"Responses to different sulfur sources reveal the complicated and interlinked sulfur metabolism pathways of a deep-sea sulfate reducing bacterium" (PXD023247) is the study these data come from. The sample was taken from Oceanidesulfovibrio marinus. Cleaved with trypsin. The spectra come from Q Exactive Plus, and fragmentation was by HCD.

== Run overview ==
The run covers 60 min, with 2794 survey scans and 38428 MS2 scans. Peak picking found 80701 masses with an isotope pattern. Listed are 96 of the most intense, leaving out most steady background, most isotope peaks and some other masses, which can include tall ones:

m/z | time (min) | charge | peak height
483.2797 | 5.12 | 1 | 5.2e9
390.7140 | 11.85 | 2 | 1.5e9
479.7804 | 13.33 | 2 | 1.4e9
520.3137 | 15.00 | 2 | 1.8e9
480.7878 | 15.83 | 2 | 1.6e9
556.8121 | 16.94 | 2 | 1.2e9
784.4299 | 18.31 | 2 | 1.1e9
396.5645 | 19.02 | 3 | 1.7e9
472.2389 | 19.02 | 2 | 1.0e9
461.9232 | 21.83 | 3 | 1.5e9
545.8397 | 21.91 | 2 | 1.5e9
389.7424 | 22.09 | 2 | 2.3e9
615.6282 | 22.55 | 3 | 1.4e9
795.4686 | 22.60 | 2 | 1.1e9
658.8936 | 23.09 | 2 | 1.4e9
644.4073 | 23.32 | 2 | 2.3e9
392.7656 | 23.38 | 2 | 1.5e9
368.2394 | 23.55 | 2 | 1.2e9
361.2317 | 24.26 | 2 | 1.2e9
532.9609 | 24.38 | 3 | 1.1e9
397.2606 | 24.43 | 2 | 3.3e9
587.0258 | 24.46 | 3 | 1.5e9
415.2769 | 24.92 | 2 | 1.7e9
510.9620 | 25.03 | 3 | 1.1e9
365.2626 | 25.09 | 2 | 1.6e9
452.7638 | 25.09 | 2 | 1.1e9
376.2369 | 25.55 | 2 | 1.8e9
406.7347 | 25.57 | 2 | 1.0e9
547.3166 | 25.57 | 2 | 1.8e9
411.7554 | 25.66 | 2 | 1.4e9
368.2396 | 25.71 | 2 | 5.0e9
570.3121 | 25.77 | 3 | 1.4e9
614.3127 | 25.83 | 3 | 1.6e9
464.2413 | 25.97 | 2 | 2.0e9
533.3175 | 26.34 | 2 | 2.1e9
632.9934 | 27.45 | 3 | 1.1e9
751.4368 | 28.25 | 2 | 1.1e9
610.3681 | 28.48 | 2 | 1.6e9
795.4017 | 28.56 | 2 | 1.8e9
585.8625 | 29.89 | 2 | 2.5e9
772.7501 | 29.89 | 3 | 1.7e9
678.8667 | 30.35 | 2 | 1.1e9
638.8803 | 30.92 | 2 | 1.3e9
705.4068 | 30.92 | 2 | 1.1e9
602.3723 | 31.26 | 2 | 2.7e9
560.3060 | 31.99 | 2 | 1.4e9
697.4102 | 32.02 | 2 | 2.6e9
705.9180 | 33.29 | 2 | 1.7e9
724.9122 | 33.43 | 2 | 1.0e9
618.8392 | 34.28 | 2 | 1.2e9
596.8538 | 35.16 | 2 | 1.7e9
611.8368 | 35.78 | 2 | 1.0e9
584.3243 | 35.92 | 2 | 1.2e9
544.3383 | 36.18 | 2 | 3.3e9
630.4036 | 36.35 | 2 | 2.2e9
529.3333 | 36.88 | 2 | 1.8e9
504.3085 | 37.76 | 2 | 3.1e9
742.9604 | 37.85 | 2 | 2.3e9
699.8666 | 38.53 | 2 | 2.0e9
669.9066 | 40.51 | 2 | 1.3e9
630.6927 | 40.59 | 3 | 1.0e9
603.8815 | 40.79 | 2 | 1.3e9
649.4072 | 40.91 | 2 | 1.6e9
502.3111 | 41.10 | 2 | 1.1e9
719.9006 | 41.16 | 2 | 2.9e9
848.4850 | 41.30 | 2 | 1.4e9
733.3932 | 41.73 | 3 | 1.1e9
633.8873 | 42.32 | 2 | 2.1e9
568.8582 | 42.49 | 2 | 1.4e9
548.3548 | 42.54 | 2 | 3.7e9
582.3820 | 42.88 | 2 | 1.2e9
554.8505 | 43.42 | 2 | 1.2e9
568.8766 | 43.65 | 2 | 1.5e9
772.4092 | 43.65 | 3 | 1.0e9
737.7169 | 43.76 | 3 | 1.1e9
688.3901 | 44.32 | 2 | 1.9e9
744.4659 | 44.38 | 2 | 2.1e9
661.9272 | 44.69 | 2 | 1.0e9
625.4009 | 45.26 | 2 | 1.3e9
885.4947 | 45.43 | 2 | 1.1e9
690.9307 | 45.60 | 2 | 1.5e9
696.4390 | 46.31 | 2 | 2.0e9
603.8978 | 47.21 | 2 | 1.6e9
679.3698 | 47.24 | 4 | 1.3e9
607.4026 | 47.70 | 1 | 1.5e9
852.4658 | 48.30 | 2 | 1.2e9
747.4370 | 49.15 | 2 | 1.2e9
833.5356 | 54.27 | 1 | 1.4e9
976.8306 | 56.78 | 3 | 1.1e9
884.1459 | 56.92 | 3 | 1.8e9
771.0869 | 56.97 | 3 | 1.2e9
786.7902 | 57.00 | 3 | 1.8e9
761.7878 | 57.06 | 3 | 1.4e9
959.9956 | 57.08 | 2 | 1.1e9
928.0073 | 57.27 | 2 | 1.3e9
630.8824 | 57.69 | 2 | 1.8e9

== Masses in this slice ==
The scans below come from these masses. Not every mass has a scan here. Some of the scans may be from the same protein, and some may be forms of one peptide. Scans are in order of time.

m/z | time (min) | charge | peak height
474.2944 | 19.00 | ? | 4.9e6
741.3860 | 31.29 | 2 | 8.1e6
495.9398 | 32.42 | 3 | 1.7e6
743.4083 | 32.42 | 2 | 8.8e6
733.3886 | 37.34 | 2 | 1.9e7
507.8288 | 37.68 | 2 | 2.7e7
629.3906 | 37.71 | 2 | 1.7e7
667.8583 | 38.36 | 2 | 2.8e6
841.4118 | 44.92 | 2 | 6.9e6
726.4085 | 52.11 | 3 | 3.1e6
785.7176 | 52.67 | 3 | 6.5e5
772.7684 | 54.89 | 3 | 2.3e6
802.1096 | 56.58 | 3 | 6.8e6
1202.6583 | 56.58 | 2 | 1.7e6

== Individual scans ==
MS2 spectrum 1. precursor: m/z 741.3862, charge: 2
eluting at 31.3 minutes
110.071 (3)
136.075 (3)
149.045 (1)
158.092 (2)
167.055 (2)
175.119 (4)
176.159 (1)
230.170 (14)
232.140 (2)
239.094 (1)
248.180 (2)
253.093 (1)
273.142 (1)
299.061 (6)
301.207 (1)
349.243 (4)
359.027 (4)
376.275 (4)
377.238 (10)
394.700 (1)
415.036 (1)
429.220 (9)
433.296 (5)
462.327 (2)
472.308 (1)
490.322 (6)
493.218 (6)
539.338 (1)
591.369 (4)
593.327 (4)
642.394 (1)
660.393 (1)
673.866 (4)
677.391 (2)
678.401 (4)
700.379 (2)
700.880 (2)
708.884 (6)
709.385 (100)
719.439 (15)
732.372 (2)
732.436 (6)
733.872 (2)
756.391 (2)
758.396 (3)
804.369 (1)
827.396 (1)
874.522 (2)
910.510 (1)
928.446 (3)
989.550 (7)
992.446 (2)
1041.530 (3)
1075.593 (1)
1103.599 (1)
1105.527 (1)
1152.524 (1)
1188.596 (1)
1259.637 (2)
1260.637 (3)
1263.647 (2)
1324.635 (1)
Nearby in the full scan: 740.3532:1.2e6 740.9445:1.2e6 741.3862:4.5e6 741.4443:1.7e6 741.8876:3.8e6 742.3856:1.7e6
Peak identities: 175.119 (y1 +R) | 232.140 (y2 +G) | 493.218 (y4 +NM[+15.9949]) | 804.369 (y7 +PVD) | 992.446 (y9 +TS) | 1105.527 (y10 +I) | 377.238 (b1 +[+229.1629]-F) | 490.322 (b2 +I) | 591.369 (b3 +T) | 678.401 (b4 +S) | 874.522 (b6 +PV) | 989.550 (b7 +D) | 1103.599 (b8 +N) | 158.092 (y1-NH3) | 429.220 (y4-CH4SO) | 827.396 (y8-CH4SO) | 928.446 (y9-CH4SO) | 1041.530 (y10-CH4SO) | 472.308 (b2-H2O) | 660.393 (b4-H2O) | 349.243 (a1) | 462.327 (a2) | 1075.593 (a8) | 709.385 (parent-CH4SO++) | 732.372 (parent-H2O++) | 230.170 (cleaved tag)
Candidates:
- [+229.1629]-FITSPVDNM[+15.9949]GR (99%)
Source protein: Mechanosensitive ion channel family protein (E8L03_19340, A0ABX6NMJ6)

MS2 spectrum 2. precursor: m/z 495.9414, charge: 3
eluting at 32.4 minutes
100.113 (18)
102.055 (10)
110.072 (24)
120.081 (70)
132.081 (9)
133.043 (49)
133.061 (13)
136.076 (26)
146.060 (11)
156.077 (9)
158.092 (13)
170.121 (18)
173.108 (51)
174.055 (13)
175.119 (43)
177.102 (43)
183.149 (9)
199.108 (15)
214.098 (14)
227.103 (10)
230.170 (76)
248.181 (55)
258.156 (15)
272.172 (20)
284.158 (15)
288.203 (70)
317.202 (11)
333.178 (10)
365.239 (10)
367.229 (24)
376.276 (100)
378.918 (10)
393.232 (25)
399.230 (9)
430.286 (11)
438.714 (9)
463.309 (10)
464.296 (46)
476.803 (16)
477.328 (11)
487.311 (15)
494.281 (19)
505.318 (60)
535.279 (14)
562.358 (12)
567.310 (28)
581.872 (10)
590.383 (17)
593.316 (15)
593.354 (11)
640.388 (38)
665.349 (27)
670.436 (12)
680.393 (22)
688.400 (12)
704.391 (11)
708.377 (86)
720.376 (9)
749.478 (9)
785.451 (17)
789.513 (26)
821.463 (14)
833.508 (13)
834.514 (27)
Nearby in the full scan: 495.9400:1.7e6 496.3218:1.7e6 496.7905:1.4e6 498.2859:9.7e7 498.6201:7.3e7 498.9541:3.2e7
Peak identities: 376.276 (y1 +K[+229.1629]) | 505.318 (y2 +E) | 665.349 (y3 +C[+57.0215]) | 333.178 (y3++) | 393.232 (b1 +[+229.1629]-Y) | 494.281 (b2 +T) | 593.354 (b3 +V) | 708.377 (b4 +D) | 821.463 (b5 +L) | 487.311 (y2-H2O) | 365.239 (a1) | 102.055 (imm(E)) | 133.043 (imm(C(cam))) | 136.076 (imm(Y)) | 230.170 (cleaved tag)
Candidates:
- [+229.1629]-YTVDLC[+57.0215]EK[+229.1629] (95%)
Source protein: Type VI secretion system ATPase TssH (clpV, A0A6P1ZHG3)

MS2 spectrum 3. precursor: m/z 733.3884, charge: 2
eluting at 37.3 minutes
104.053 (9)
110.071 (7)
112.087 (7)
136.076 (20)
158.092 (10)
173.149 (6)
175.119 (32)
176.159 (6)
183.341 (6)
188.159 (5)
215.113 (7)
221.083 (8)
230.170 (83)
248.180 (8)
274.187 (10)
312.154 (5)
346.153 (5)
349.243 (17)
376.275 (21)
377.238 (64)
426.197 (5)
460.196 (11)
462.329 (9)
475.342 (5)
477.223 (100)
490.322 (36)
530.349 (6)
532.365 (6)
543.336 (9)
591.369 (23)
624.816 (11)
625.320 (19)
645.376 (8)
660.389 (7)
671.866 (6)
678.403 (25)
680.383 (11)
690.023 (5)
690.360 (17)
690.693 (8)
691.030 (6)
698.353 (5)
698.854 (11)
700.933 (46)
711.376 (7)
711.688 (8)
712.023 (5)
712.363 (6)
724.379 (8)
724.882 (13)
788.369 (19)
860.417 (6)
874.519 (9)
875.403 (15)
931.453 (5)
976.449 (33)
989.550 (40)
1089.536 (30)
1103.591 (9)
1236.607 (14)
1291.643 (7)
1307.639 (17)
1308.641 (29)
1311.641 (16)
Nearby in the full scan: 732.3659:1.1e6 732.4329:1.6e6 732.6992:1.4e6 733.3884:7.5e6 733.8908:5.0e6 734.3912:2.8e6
Compared with scan 1, the neutral mass is about 16.00 Da lighter. Recurring here: scan 1's b1, b2, b3, b4, b6, b7, b8 and y1. Moved by the same mass: that scan's y4 to 477.223, y7 to 788.369, y9 to 976.449, y10 to 1089.536.
Peak identities: 175.119 (y1 +R) | 477.223 (y4 +NMG) | 788.369 (y7 +PVD) | 875.403 (y8 +S) | 976.449 (y9 +T) | 1089.536 (y10 +I) | 377.238 (b1 +[+229.1629]-F) | 490.322 (b2 +I) | 591.369 (b3 +T) | 678.403 (b4 +S) | 874.519 (b6 +PV) | 989.550 (b7 +D) | 1103.591 (b8 +N) | 1291.643 (b10 +MG) | 158.092 (y1-NH3) | 215.113 (y2-NH3) | 346.153 (y3-NH3) | 460.196 (y4-NH3) | 660.389 (b4-H2O) | 349.243 (a1) | 462.329 (a2) | 724.379 (parent-H2O++) | 312.154 (PVD internal) | 426.197 (PVDN internal) | 104.053 (imm(M)) | 112.087 (imm(R-NH3)) | 230.170 (cleaved tag) | 724.882 (parent-H2O++ M+1)
Candidates:
- [+229.1629]-FITSPVDNMGR (99%)
Source protein: Mechanosensitive ion channel family protein (E8L03_19340, A0ABX6NMJ6)

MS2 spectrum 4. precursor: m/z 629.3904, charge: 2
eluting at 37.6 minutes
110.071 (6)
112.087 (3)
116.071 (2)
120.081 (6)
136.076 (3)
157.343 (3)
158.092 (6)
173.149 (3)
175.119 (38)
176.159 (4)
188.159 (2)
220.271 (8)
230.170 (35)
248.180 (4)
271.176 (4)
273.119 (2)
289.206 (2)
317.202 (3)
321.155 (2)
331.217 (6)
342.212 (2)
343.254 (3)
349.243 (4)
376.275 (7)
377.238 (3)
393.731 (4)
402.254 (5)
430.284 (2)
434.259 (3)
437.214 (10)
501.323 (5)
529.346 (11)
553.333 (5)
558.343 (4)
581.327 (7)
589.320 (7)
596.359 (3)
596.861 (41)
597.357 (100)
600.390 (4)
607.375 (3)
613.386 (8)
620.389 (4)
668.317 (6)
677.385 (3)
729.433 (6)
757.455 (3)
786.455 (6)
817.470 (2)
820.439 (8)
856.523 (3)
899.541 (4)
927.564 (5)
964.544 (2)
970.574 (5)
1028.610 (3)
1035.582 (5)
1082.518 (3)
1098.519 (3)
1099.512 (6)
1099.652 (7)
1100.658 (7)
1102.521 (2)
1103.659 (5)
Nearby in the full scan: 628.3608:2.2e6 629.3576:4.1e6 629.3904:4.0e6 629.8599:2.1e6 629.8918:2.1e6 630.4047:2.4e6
Peak identities: 175.119 (y1 +R) | 529.346 (y5) | 757.455 (y7 +VE) | 856.523 (y8 +V) | 927.564 (y9 +A) | 331.217 (b1 +[+229.1629]-T) | 402.254 (b2 +A) | 501.323 (b3 +V) | 600.390 (b4 +V) | 729.433 (b5 +E) | 786.455 (b6 +G) | 899.541 (b7 +L) | 970.574 (b8 +A) | 158.092 (y1-NH3) | 271.176 (y2-NH3) | 342.212 (y3-NH3) | 620.389 (parent-H2O++) | 112.087 (imm(R-NH3)) | 230.170 (cleaved tag)
Candidates:
- [+229.1629]-TAVVEGLALR (99%)
Source protein: Type VI secretion system ATPase TssH (clpV, A0A6P1ZHG3)

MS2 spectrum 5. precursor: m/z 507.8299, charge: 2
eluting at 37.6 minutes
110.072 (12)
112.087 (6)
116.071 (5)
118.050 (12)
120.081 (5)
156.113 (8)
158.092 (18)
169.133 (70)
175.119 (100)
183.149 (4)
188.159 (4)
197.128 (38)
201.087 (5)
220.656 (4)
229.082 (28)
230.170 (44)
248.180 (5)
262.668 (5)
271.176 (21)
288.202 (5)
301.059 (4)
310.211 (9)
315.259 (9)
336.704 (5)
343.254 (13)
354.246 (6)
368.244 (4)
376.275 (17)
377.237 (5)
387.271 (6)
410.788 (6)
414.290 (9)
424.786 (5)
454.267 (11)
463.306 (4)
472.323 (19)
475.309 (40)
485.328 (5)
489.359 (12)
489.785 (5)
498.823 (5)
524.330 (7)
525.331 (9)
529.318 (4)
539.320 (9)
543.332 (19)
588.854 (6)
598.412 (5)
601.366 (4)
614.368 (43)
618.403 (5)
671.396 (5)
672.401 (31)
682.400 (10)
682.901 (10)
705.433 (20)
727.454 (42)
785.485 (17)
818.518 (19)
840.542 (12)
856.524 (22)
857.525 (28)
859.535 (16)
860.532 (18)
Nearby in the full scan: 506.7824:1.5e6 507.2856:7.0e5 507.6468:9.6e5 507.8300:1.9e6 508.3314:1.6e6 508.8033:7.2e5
Peak identities: 175.119 (y1 +R) | 288.202 (y2 +L) | 472.323 (y4 +AI) | 601.366 (y5 +E) | 672.401 (y6 +A) | 336.704 (y6++) | 343.254 (b1 +[+229.1629]-L) | 414.290 (b2 +A) | 543.332 (b3 +E) | 614.368 (b4 +A) | 727.454 (b5 +I) | 840.542 (b6 +L) | 158.092 (y1-NH3) | 271.176 (y2-NH3) | 315.259 (a1) | 498.823 (parent-H2O++) | 112.087 (imm(R-NH3)) | 230.170 (cleaved tag)
Candidates:
- [+229.1629]-LAEAILR (98%)
Source protein: Type VI secretion system ATPase TssH (clpV, A0A6P1ZHG3)

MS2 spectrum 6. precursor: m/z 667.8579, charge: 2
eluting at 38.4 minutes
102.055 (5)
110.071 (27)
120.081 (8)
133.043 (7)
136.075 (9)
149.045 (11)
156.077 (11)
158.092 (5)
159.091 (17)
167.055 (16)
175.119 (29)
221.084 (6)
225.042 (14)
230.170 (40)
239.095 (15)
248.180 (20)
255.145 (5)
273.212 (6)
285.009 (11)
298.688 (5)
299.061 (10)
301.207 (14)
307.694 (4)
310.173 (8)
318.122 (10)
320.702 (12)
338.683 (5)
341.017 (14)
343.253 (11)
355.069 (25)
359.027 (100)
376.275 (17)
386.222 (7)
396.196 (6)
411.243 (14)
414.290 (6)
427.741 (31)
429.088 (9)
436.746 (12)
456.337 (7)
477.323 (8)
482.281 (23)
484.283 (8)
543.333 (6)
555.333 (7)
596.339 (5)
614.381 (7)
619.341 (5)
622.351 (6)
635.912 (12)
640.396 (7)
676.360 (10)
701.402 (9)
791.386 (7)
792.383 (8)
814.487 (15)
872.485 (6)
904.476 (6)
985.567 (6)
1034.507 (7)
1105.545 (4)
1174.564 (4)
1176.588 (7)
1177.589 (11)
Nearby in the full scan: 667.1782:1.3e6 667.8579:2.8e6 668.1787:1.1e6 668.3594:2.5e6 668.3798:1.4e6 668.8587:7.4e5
Peak identities: 175.119 (y1 +R) | 792.383 (y6) | 1034.507 (y8 +LE) | 301.207 (b1 +[+229.1629]-A) | 414.290 (b2 +L) | 543.333 (b3 +E) | 701.402 (b5 +SA) | 814.487 (b6 +L) | 158.092 (y1-NH3) | 318.122 (y2-NH3) | 273.212 (a1) | 102.055 (imm(E)) | 133.043 (imm(C(cam))) | 159.091 (imm(W)) | 230.170 (cleaved tag)
Candidates:
- [+229.1629]-ALESALWC[+57.0215]R (99%)
Source protein: Mannitol dehydrogenase family protein (E8L03_11675, A0ABX6NG03)

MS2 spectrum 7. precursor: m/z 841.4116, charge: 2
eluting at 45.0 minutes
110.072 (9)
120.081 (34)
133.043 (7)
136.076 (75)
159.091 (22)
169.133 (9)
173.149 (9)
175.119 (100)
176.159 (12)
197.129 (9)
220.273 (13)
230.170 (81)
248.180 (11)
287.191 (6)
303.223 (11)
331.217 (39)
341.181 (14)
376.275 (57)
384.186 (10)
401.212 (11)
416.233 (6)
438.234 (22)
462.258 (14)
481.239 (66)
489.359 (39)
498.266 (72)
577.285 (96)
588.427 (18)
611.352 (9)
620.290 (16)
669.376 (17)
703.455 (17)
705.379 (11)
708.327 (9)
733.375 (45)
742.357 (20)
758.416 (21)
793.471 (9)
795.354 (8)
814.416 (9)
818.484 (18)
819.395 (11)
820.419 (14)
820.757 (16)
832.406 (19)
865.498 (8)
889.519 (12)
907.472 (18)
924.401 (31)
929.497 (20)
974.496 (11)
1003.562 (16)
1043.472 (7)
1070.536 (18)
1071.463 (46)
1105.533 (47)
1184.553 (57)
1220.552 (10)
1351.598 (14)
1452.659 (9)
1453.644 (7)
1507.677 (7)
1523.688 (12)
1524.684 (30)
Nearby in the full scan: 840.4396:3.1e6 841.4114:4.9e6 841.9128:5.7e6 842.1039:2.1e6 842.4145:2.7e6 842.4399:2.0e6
Peak identities: 175.119 (y1 +R) | 401.212 (y3 +PE) | 498.266 (y4 +P) | 611.352 (y5 +L) | 758.416 (y6 +F) | 974.496 (y8 +SE) | 1105.533 (y9 +M) | 1220.552 (y10 +D) | 1351.598 (y11 +M) | 331.217 (b1 +[+229.1629]-T) | 462.258 (b2 +M) | 577.285 (b3 +D) | 708.327 (b4 +M) | 795.354 (b5 +S) | 924.401 (b6 +E) | 1071.463 (b7 +F) | 1184.553 (b8 +L) | 384.186 (y3-NH3) | 481.239 (y4-NH3) | 303.223 (a1) | 1043.472 (a7) | 832.406 (parent-H2O++) | 120.081 (imm(F)) | 230.170 (cleaved tag)
Candidates:
- [+229.1629]-TMDMSEFLPPER (99%)
Source protein: Mechanosensitive ion channel family protein (E8L03_19340, A0ABX6NMJ6)

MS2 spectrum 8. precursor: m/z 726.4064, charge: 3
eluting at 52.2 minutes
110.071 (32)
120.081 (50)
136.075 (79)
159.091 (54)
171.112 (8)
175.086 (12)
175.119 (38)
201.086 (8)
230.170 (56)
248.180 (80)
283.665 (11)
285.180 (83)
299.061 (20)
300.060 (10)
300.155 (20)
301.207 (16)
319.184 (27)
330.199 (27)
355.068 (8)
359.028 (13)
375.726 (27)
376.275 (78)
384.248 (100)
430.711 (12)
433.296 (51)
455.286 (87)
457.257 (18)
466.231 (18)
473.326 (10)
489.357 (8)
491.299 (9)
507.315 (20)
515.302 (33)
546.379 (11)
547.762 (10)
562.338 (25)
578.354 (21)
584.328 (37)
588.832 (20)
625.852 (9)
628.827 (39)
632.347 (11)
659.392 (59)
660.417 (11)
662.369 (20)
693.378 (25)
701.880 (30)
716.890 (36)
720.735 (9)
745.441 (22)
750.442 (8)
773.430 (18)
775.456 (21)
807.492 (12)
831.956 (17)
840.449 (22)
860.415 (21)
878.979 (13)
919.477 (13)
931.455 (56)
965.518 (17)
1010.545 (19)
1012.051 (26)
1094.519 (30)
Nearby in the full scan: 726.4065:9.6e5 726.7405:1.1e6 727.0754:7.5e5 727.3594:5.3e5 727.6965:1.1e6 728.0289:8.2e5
Peak identities: 376.275 (y1 +K[+229.1629]) | 433.296 (y2 +G) | 546.379 (y3 +L) | 660.417 (y4 +N) | 807.492 (y5 +F) | 301.207 (b1 +[+229.1629]-A) | 283.665 (b3++ +HQ) | 319.184 (b4++ +A) | 750.442 (b5 +I) | 375.726 (b5++) | 457.257 (b6++ +Y) | 628.827 (b9++ +LDD) | 110.071 (imm(H)) | 120.081 (imm(F)) | 136.075 (imm(Y)) | 230.170 (cleaved tag)
Candidates:
- [+229.1629]-AHQAIYLDDLFNLGK[+229.1629] isolated at M+1 (60%)
- [+229.1629]-AHQAIYLDDLFN[+0.9840]LGK[+229.1629] (30%)
Either deamidation, or the instrument picked a heavier isotope.
Source protein: Mannitol dehydrogenase family protein (E8L03_11675, A0ABX6NG03)

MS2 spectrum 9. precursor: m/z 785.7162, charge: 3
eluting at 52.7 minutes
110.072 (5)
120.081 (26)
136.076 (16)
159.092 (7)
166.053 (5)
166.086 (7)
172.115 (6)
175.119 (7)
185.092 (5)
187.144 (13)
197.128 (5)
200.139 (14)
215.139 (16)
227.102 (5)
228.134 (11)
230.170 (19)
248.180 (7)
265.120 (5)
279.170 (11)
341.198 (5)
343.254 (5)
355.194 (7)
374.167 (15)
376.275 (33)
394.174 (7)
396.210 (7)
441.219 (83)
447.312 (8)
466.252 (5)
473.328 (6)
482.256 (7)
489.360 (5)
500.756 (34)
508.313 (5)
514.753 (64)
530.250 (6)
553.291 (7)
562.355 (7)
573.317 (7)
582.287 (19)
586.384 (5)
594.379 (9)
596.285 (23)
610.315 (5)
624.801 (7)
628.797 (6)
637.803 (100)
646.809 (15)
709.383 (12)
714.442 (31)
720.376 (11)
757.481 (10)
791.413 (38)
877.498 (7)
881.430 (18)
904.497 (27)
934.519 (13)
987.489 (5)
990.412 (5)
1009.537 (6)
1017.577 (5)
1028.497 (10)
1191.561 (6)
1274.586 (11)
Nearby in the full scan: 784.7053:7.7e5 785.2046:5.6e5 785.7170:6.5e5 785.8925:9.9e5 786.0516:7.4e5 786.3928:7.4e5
Peak identities: 175.119 (y1 +R) | 530.250 (y4 +HAM[+15.9949]) | 720.376 (b4) | 791.413 (b5 +A) | 904.497 (b6 +I) | 1017.577 (b7 +I) | 466.252 (y4-CH4SO) | 990.412 (y8-CH4SO) | 110.072 (imm(H)) | 120.081 (imm(F)) | 230.170 (cleaved tag)
Candidates:
- [+229.1629]-DLDFAIIGAGVM[+15.9949]DFDHAM[+15.9949]R (90%)
Source protein: Mannitol dehydrogenase family protein (E8L03_11675, A0ABX6NG03)

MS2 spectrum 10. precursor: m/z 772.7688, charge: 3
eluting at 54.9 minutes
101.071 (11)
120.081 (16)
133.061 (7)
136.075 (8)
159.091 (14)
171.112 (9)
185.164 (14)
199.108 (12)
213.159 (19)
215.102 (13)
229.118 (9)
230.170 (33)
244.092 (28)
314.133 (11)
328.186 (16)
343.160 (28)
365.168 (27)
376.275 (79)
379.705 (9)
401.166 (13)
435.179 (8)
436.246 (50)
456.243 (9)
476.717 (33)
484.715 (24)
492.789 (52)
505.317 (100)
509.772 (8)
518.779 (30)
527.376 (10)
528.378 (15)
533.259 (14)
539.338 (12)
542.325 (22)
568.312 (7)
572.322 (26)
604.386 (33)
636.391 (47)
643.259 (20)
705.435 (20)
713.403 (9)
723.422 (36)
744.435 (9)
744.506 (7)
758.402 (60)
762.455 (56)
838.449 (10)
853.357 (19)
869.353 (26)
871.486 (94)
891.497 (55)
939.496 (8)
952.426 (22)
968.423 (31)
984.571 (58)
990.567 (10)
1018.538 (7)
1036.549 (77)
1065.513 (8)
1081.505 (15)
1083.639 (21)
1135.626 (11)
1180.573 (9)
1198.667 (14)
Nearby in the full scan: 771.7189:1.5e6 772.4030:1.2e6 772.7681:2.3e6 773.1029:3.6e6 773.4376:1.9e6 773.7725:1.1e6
Peak identities: 376.275 (y1 +K[+229.1629]) | 505.317 (y2 +E) | 604.386 (y3 +V) | 705.435 (y4 +T) | 762.455 (y5 +G) | 891.497 (y6 +E) | 990.567 (y7 +V) | 572.322 (b4) | 758.402 (b5 +W) | 871.486 (b6 +I) | 984.571 (b7 +L) | 1083.639 (b8 +V) | 1198.667 (b9 +D) | 185.164 (LV-CO internal) | 213.159 (LV internal) | 215.102 (VD internal) | 229.118 (VE internal) | 244.092 (DQ internal) | 328.186 (LVD internal) | 343.160 (VDQ internal) | 456.243 (LVDQ internal) | 101.071 (imm(Q)) | 159.091 (imm(W)) | 230.170 (cleaved tag)
Candidates:
- [+229.1629]-AVGDWILVDQVEGTVEK[+229.1629] (99%)
Source protein: Mechanosensitive ion channel family protein (E8L03_19340, A0ABX6NMJ6)

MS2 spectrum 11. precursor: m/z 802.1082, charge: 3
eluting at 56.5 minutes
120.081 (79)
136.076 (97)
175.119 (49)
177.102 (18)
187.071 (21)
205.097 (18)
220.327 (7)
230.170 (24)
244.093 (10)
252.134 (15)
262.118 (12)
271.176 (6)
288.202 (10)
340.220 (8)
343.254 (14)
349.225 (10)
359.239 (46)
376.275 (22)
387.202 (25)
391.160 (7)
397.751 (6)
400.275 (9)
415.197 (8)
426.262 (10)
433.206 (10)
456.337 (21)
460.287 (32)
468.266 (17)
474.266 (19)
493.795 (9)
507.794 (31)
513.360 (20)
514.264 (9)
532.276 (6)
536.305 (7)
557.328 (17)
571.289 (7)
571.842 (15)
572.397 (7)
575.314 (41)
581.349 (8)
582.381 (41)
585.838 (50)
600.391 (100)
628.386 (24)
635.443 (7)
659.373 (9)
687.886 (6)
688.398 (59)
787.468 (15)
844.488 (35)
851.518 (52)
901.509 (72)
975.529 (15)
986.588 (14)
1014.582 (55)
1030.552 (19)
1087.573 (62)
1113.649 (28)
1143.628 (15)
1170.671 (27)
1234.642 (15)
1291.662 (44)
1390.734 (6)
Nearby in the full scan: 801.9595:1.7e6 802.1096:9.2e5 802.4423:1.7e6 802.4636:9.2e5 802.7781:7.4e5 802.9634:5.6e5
Peak identities: 175.119 (y1 +R) | 288.202 (y2 +L) | 359.239 (y3 +A) | 474.266 (y4 +D) | 575.314 (y5 +T) | 688.398 (y6 +L) | 787.468 (y7 +V) | 844.488 (y8 +G) | 901.509 (y9 +G) | 1030.552 (y10 +E) | 1087.573 (y11 +G) | 1234.642 (y12 +F) | 1291.662 (y13 +G) | 1390.734 (y14 +V) | 343.254 (b1 +[+229.1629]-L) | 456.337 (b2 +I) | 513.360 (b3 +G) | 600.391 (b4 +S) | 851.518 (b7 +PPG) | 1014.582 (b8 +Y) | 1113.649 (b9 +V) | 1170.671 (b10 +G) | 271.176 (y2-NH3) | 582.381 (b4-H2O) | 572.397 (a4) | 986.588 (a8) | 177.102 (GF-CO internal) | 187.071 (GE internal) | 205.097 (GF internal) | 244.093 (GEG internal) | 252.134 (PPG internal) | 262.118 (GFG internal) | 391.160 (GFGE internal) | 415.197 (PPGY internal) | 514.264 (PPGYV internal) | 571.289 (PPGYVG internal) | 120.081 (imm(F)) | 136.076 (imm(Y)) | 230.170 (cleaved tag)
Candidates:
- [+229.1629]-LIGSPPGYVGFGEGGVLTDALR (99%)
Source protein: Type VI secretion system ATPase TssH (clpV, A0A6P1ZHG3)

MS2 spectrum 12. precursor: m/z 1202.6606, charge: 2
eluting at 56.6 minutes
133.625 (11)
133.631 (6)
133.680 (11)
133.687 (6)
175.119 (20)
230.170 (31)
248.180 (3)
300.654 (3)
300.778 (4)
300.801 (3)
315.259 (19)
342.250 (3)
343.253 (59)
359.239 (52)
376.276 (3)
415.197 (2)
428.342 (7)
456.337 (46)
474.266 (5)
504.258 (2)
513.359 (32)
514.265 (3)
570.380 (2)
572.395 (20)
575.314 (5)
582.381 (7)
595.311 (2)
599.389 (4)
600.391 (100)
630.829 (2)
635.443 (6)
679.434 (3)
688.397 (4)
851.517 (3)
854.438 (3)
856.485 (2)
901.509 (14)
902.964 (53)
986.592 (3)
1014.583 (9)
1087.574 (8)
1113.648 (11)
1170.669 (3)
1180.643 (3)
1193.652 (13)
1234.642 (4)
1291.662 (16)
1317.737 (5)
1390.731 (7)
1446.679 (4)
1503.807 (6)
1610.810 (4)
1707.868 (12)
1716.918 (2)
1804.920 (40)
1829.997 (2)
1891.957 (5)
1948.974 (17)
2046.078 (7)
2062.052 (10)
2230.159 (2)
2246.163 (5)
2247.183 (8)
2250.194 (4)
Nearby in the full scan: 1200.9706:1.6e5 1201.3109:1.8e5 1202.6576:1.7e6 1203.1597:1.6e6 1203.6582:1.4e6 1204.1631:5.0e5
The same neutral mass as scan 11, in a different charge state and at about the same time. Shared peaks include that scan's y4, y5, y6, y9, y11, y12, y13 and y14.
Peak identities: 175.119 (y1 +R) | 359.239 (y3 +AL) | 474.266 (y4 +D) | 575.314 (y5 +T) | 688.397 (y6 +L) | 901.509 (y9 +GGV) | 1087.574 (y11 +GE) | 1234.642 (y12 +F) | 1291.662 (y13 +G) | 1390.731 (y14 +V) | 1610.810 (y16 +GY) | 1707.868 (y17 +P) | 854.438 (y17++) | 1804.920 (y18 +P) | 902.964 (y18++) | 1891.957 (y19 +S) | 1948.974 (y20 +G) | 2062.052 (y21 +I) | 343.253 (b1 +[+229.1629]-L) | 456.337 (b2 +I) | 513.359 (b3 +G) | 600.391 (b4 +S) | 851.517 (b7 +PPG) | 1014.583 (b8 +Y) | 1113.648 (b9 +V) | 1170.669 (b10 +G) | 1317.737 (b11 +F) | 1503.807 (b13 +GE) | 1716.918 (b16 +GGV) | 1829.997 (b17 +L) | 2046.078 (b19 +TD) | 582.381 (b4-H2O) | 679.434 (b5-H2O) | 315.259 (a1) | 428.342 (a2) | 572.395 (a4) | 986.592 (a8) | 1193.652 (parent-H2O++) | 415.197 (PPGY internal) | 514.265 (PPGYV internal) | 230.170 (cleaved tag)
Candidates:
- [+229.1629]-LIGSPPGYVGFGEGGVLTDALR (99%)
Source protein: Type VI secretion system ATPase TssH (clpV, A0A6P1ZHG3)

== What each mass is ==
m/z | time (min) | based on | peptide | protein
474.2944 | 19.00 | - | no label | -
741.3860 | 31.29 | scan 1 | [+229.1629]-FITSPVDNM[+15.9949]GR | Mechanosensitive ion channel family protein (A0ABX6NMJ6)
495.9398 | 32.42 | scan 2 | [+229.1629]-YTVDLC[+57.0215]EK[+229.1629] | clpV
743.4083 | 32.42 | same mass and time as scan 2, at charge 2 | [+229.1629]-YTVDLC[+57.0215]EK[+229.1629] | clpV
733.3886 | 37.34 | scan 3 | [+229.1629]-FITSPVDNMGR | Mechanosensitive ion channel family protein (A0ABX6NMJ6)
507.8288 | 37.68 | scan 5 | [+229.1629]-LAEAILR | clpV
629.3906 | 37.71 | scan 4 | [+229.1629]-TAVVEGLALR | clpV
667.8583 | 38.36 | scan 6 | [+229.1629]-ALESALWC[+57.0215]R | Mannitol dehydrogenase family protein (A0ABX6NG03)
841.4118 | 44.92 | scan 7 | [+229.1629]-TMDMSEFLPPER | Mechanosensitive ion channel family protein (A0ABX6NMJ6)
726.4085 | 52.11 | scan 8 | [+229.1629]-AHQAIYLDDLFNLGK[+229.1629] isolated at M+1 (uncertain) | Mannitol dehydrogenase family protein (A0ABX6NG03)
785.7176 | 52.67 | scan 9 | [+229.1629]-DLDFAIIGAGVM[+15.9949]DFDHAM[+15.9949]R | Mannitol dehydrogenase family protein (A0ABX6NG03)
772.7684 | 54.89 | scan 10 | [+229.1629]-AVGDWILVDQVEGTVEK[+229.1629] | Mechanosensitive ion channel family protein (A0ABX6NMJ6)
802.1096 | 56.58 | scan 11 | [+229.1629]-LIGSPPGYVGFGEGGVLTDALR | clpV
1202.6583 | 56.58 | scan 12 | [+229.1629]-LIGSPPGYVGFGEGGVLTDALR | clpV

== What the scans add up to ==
- Scans 1, 3, 7 and 10: 3 peptides of Mechanosensitive ion channel family protein (E8L03_19340, A0ABX6NMJ6). These scans cover residues 210-221, 522-538 and 561-571 of its 697 residues.
- Scans 2, 4, 5, 11 and 12: 4 peptides of Type VI secretion system ATPase TssH (clpV, A0A6P1ZHG3). These scans cover residues 191-198, 240-249, 675-696 and 878-884 of its 929 residues.
- Scans 6, 8 and 9: 3 peptides of Mannitol dehydrogenase family protein (E8L03_11675, A0ABX6NG03). These scans cover residues 42-75 and 404-412 of its 492 residues.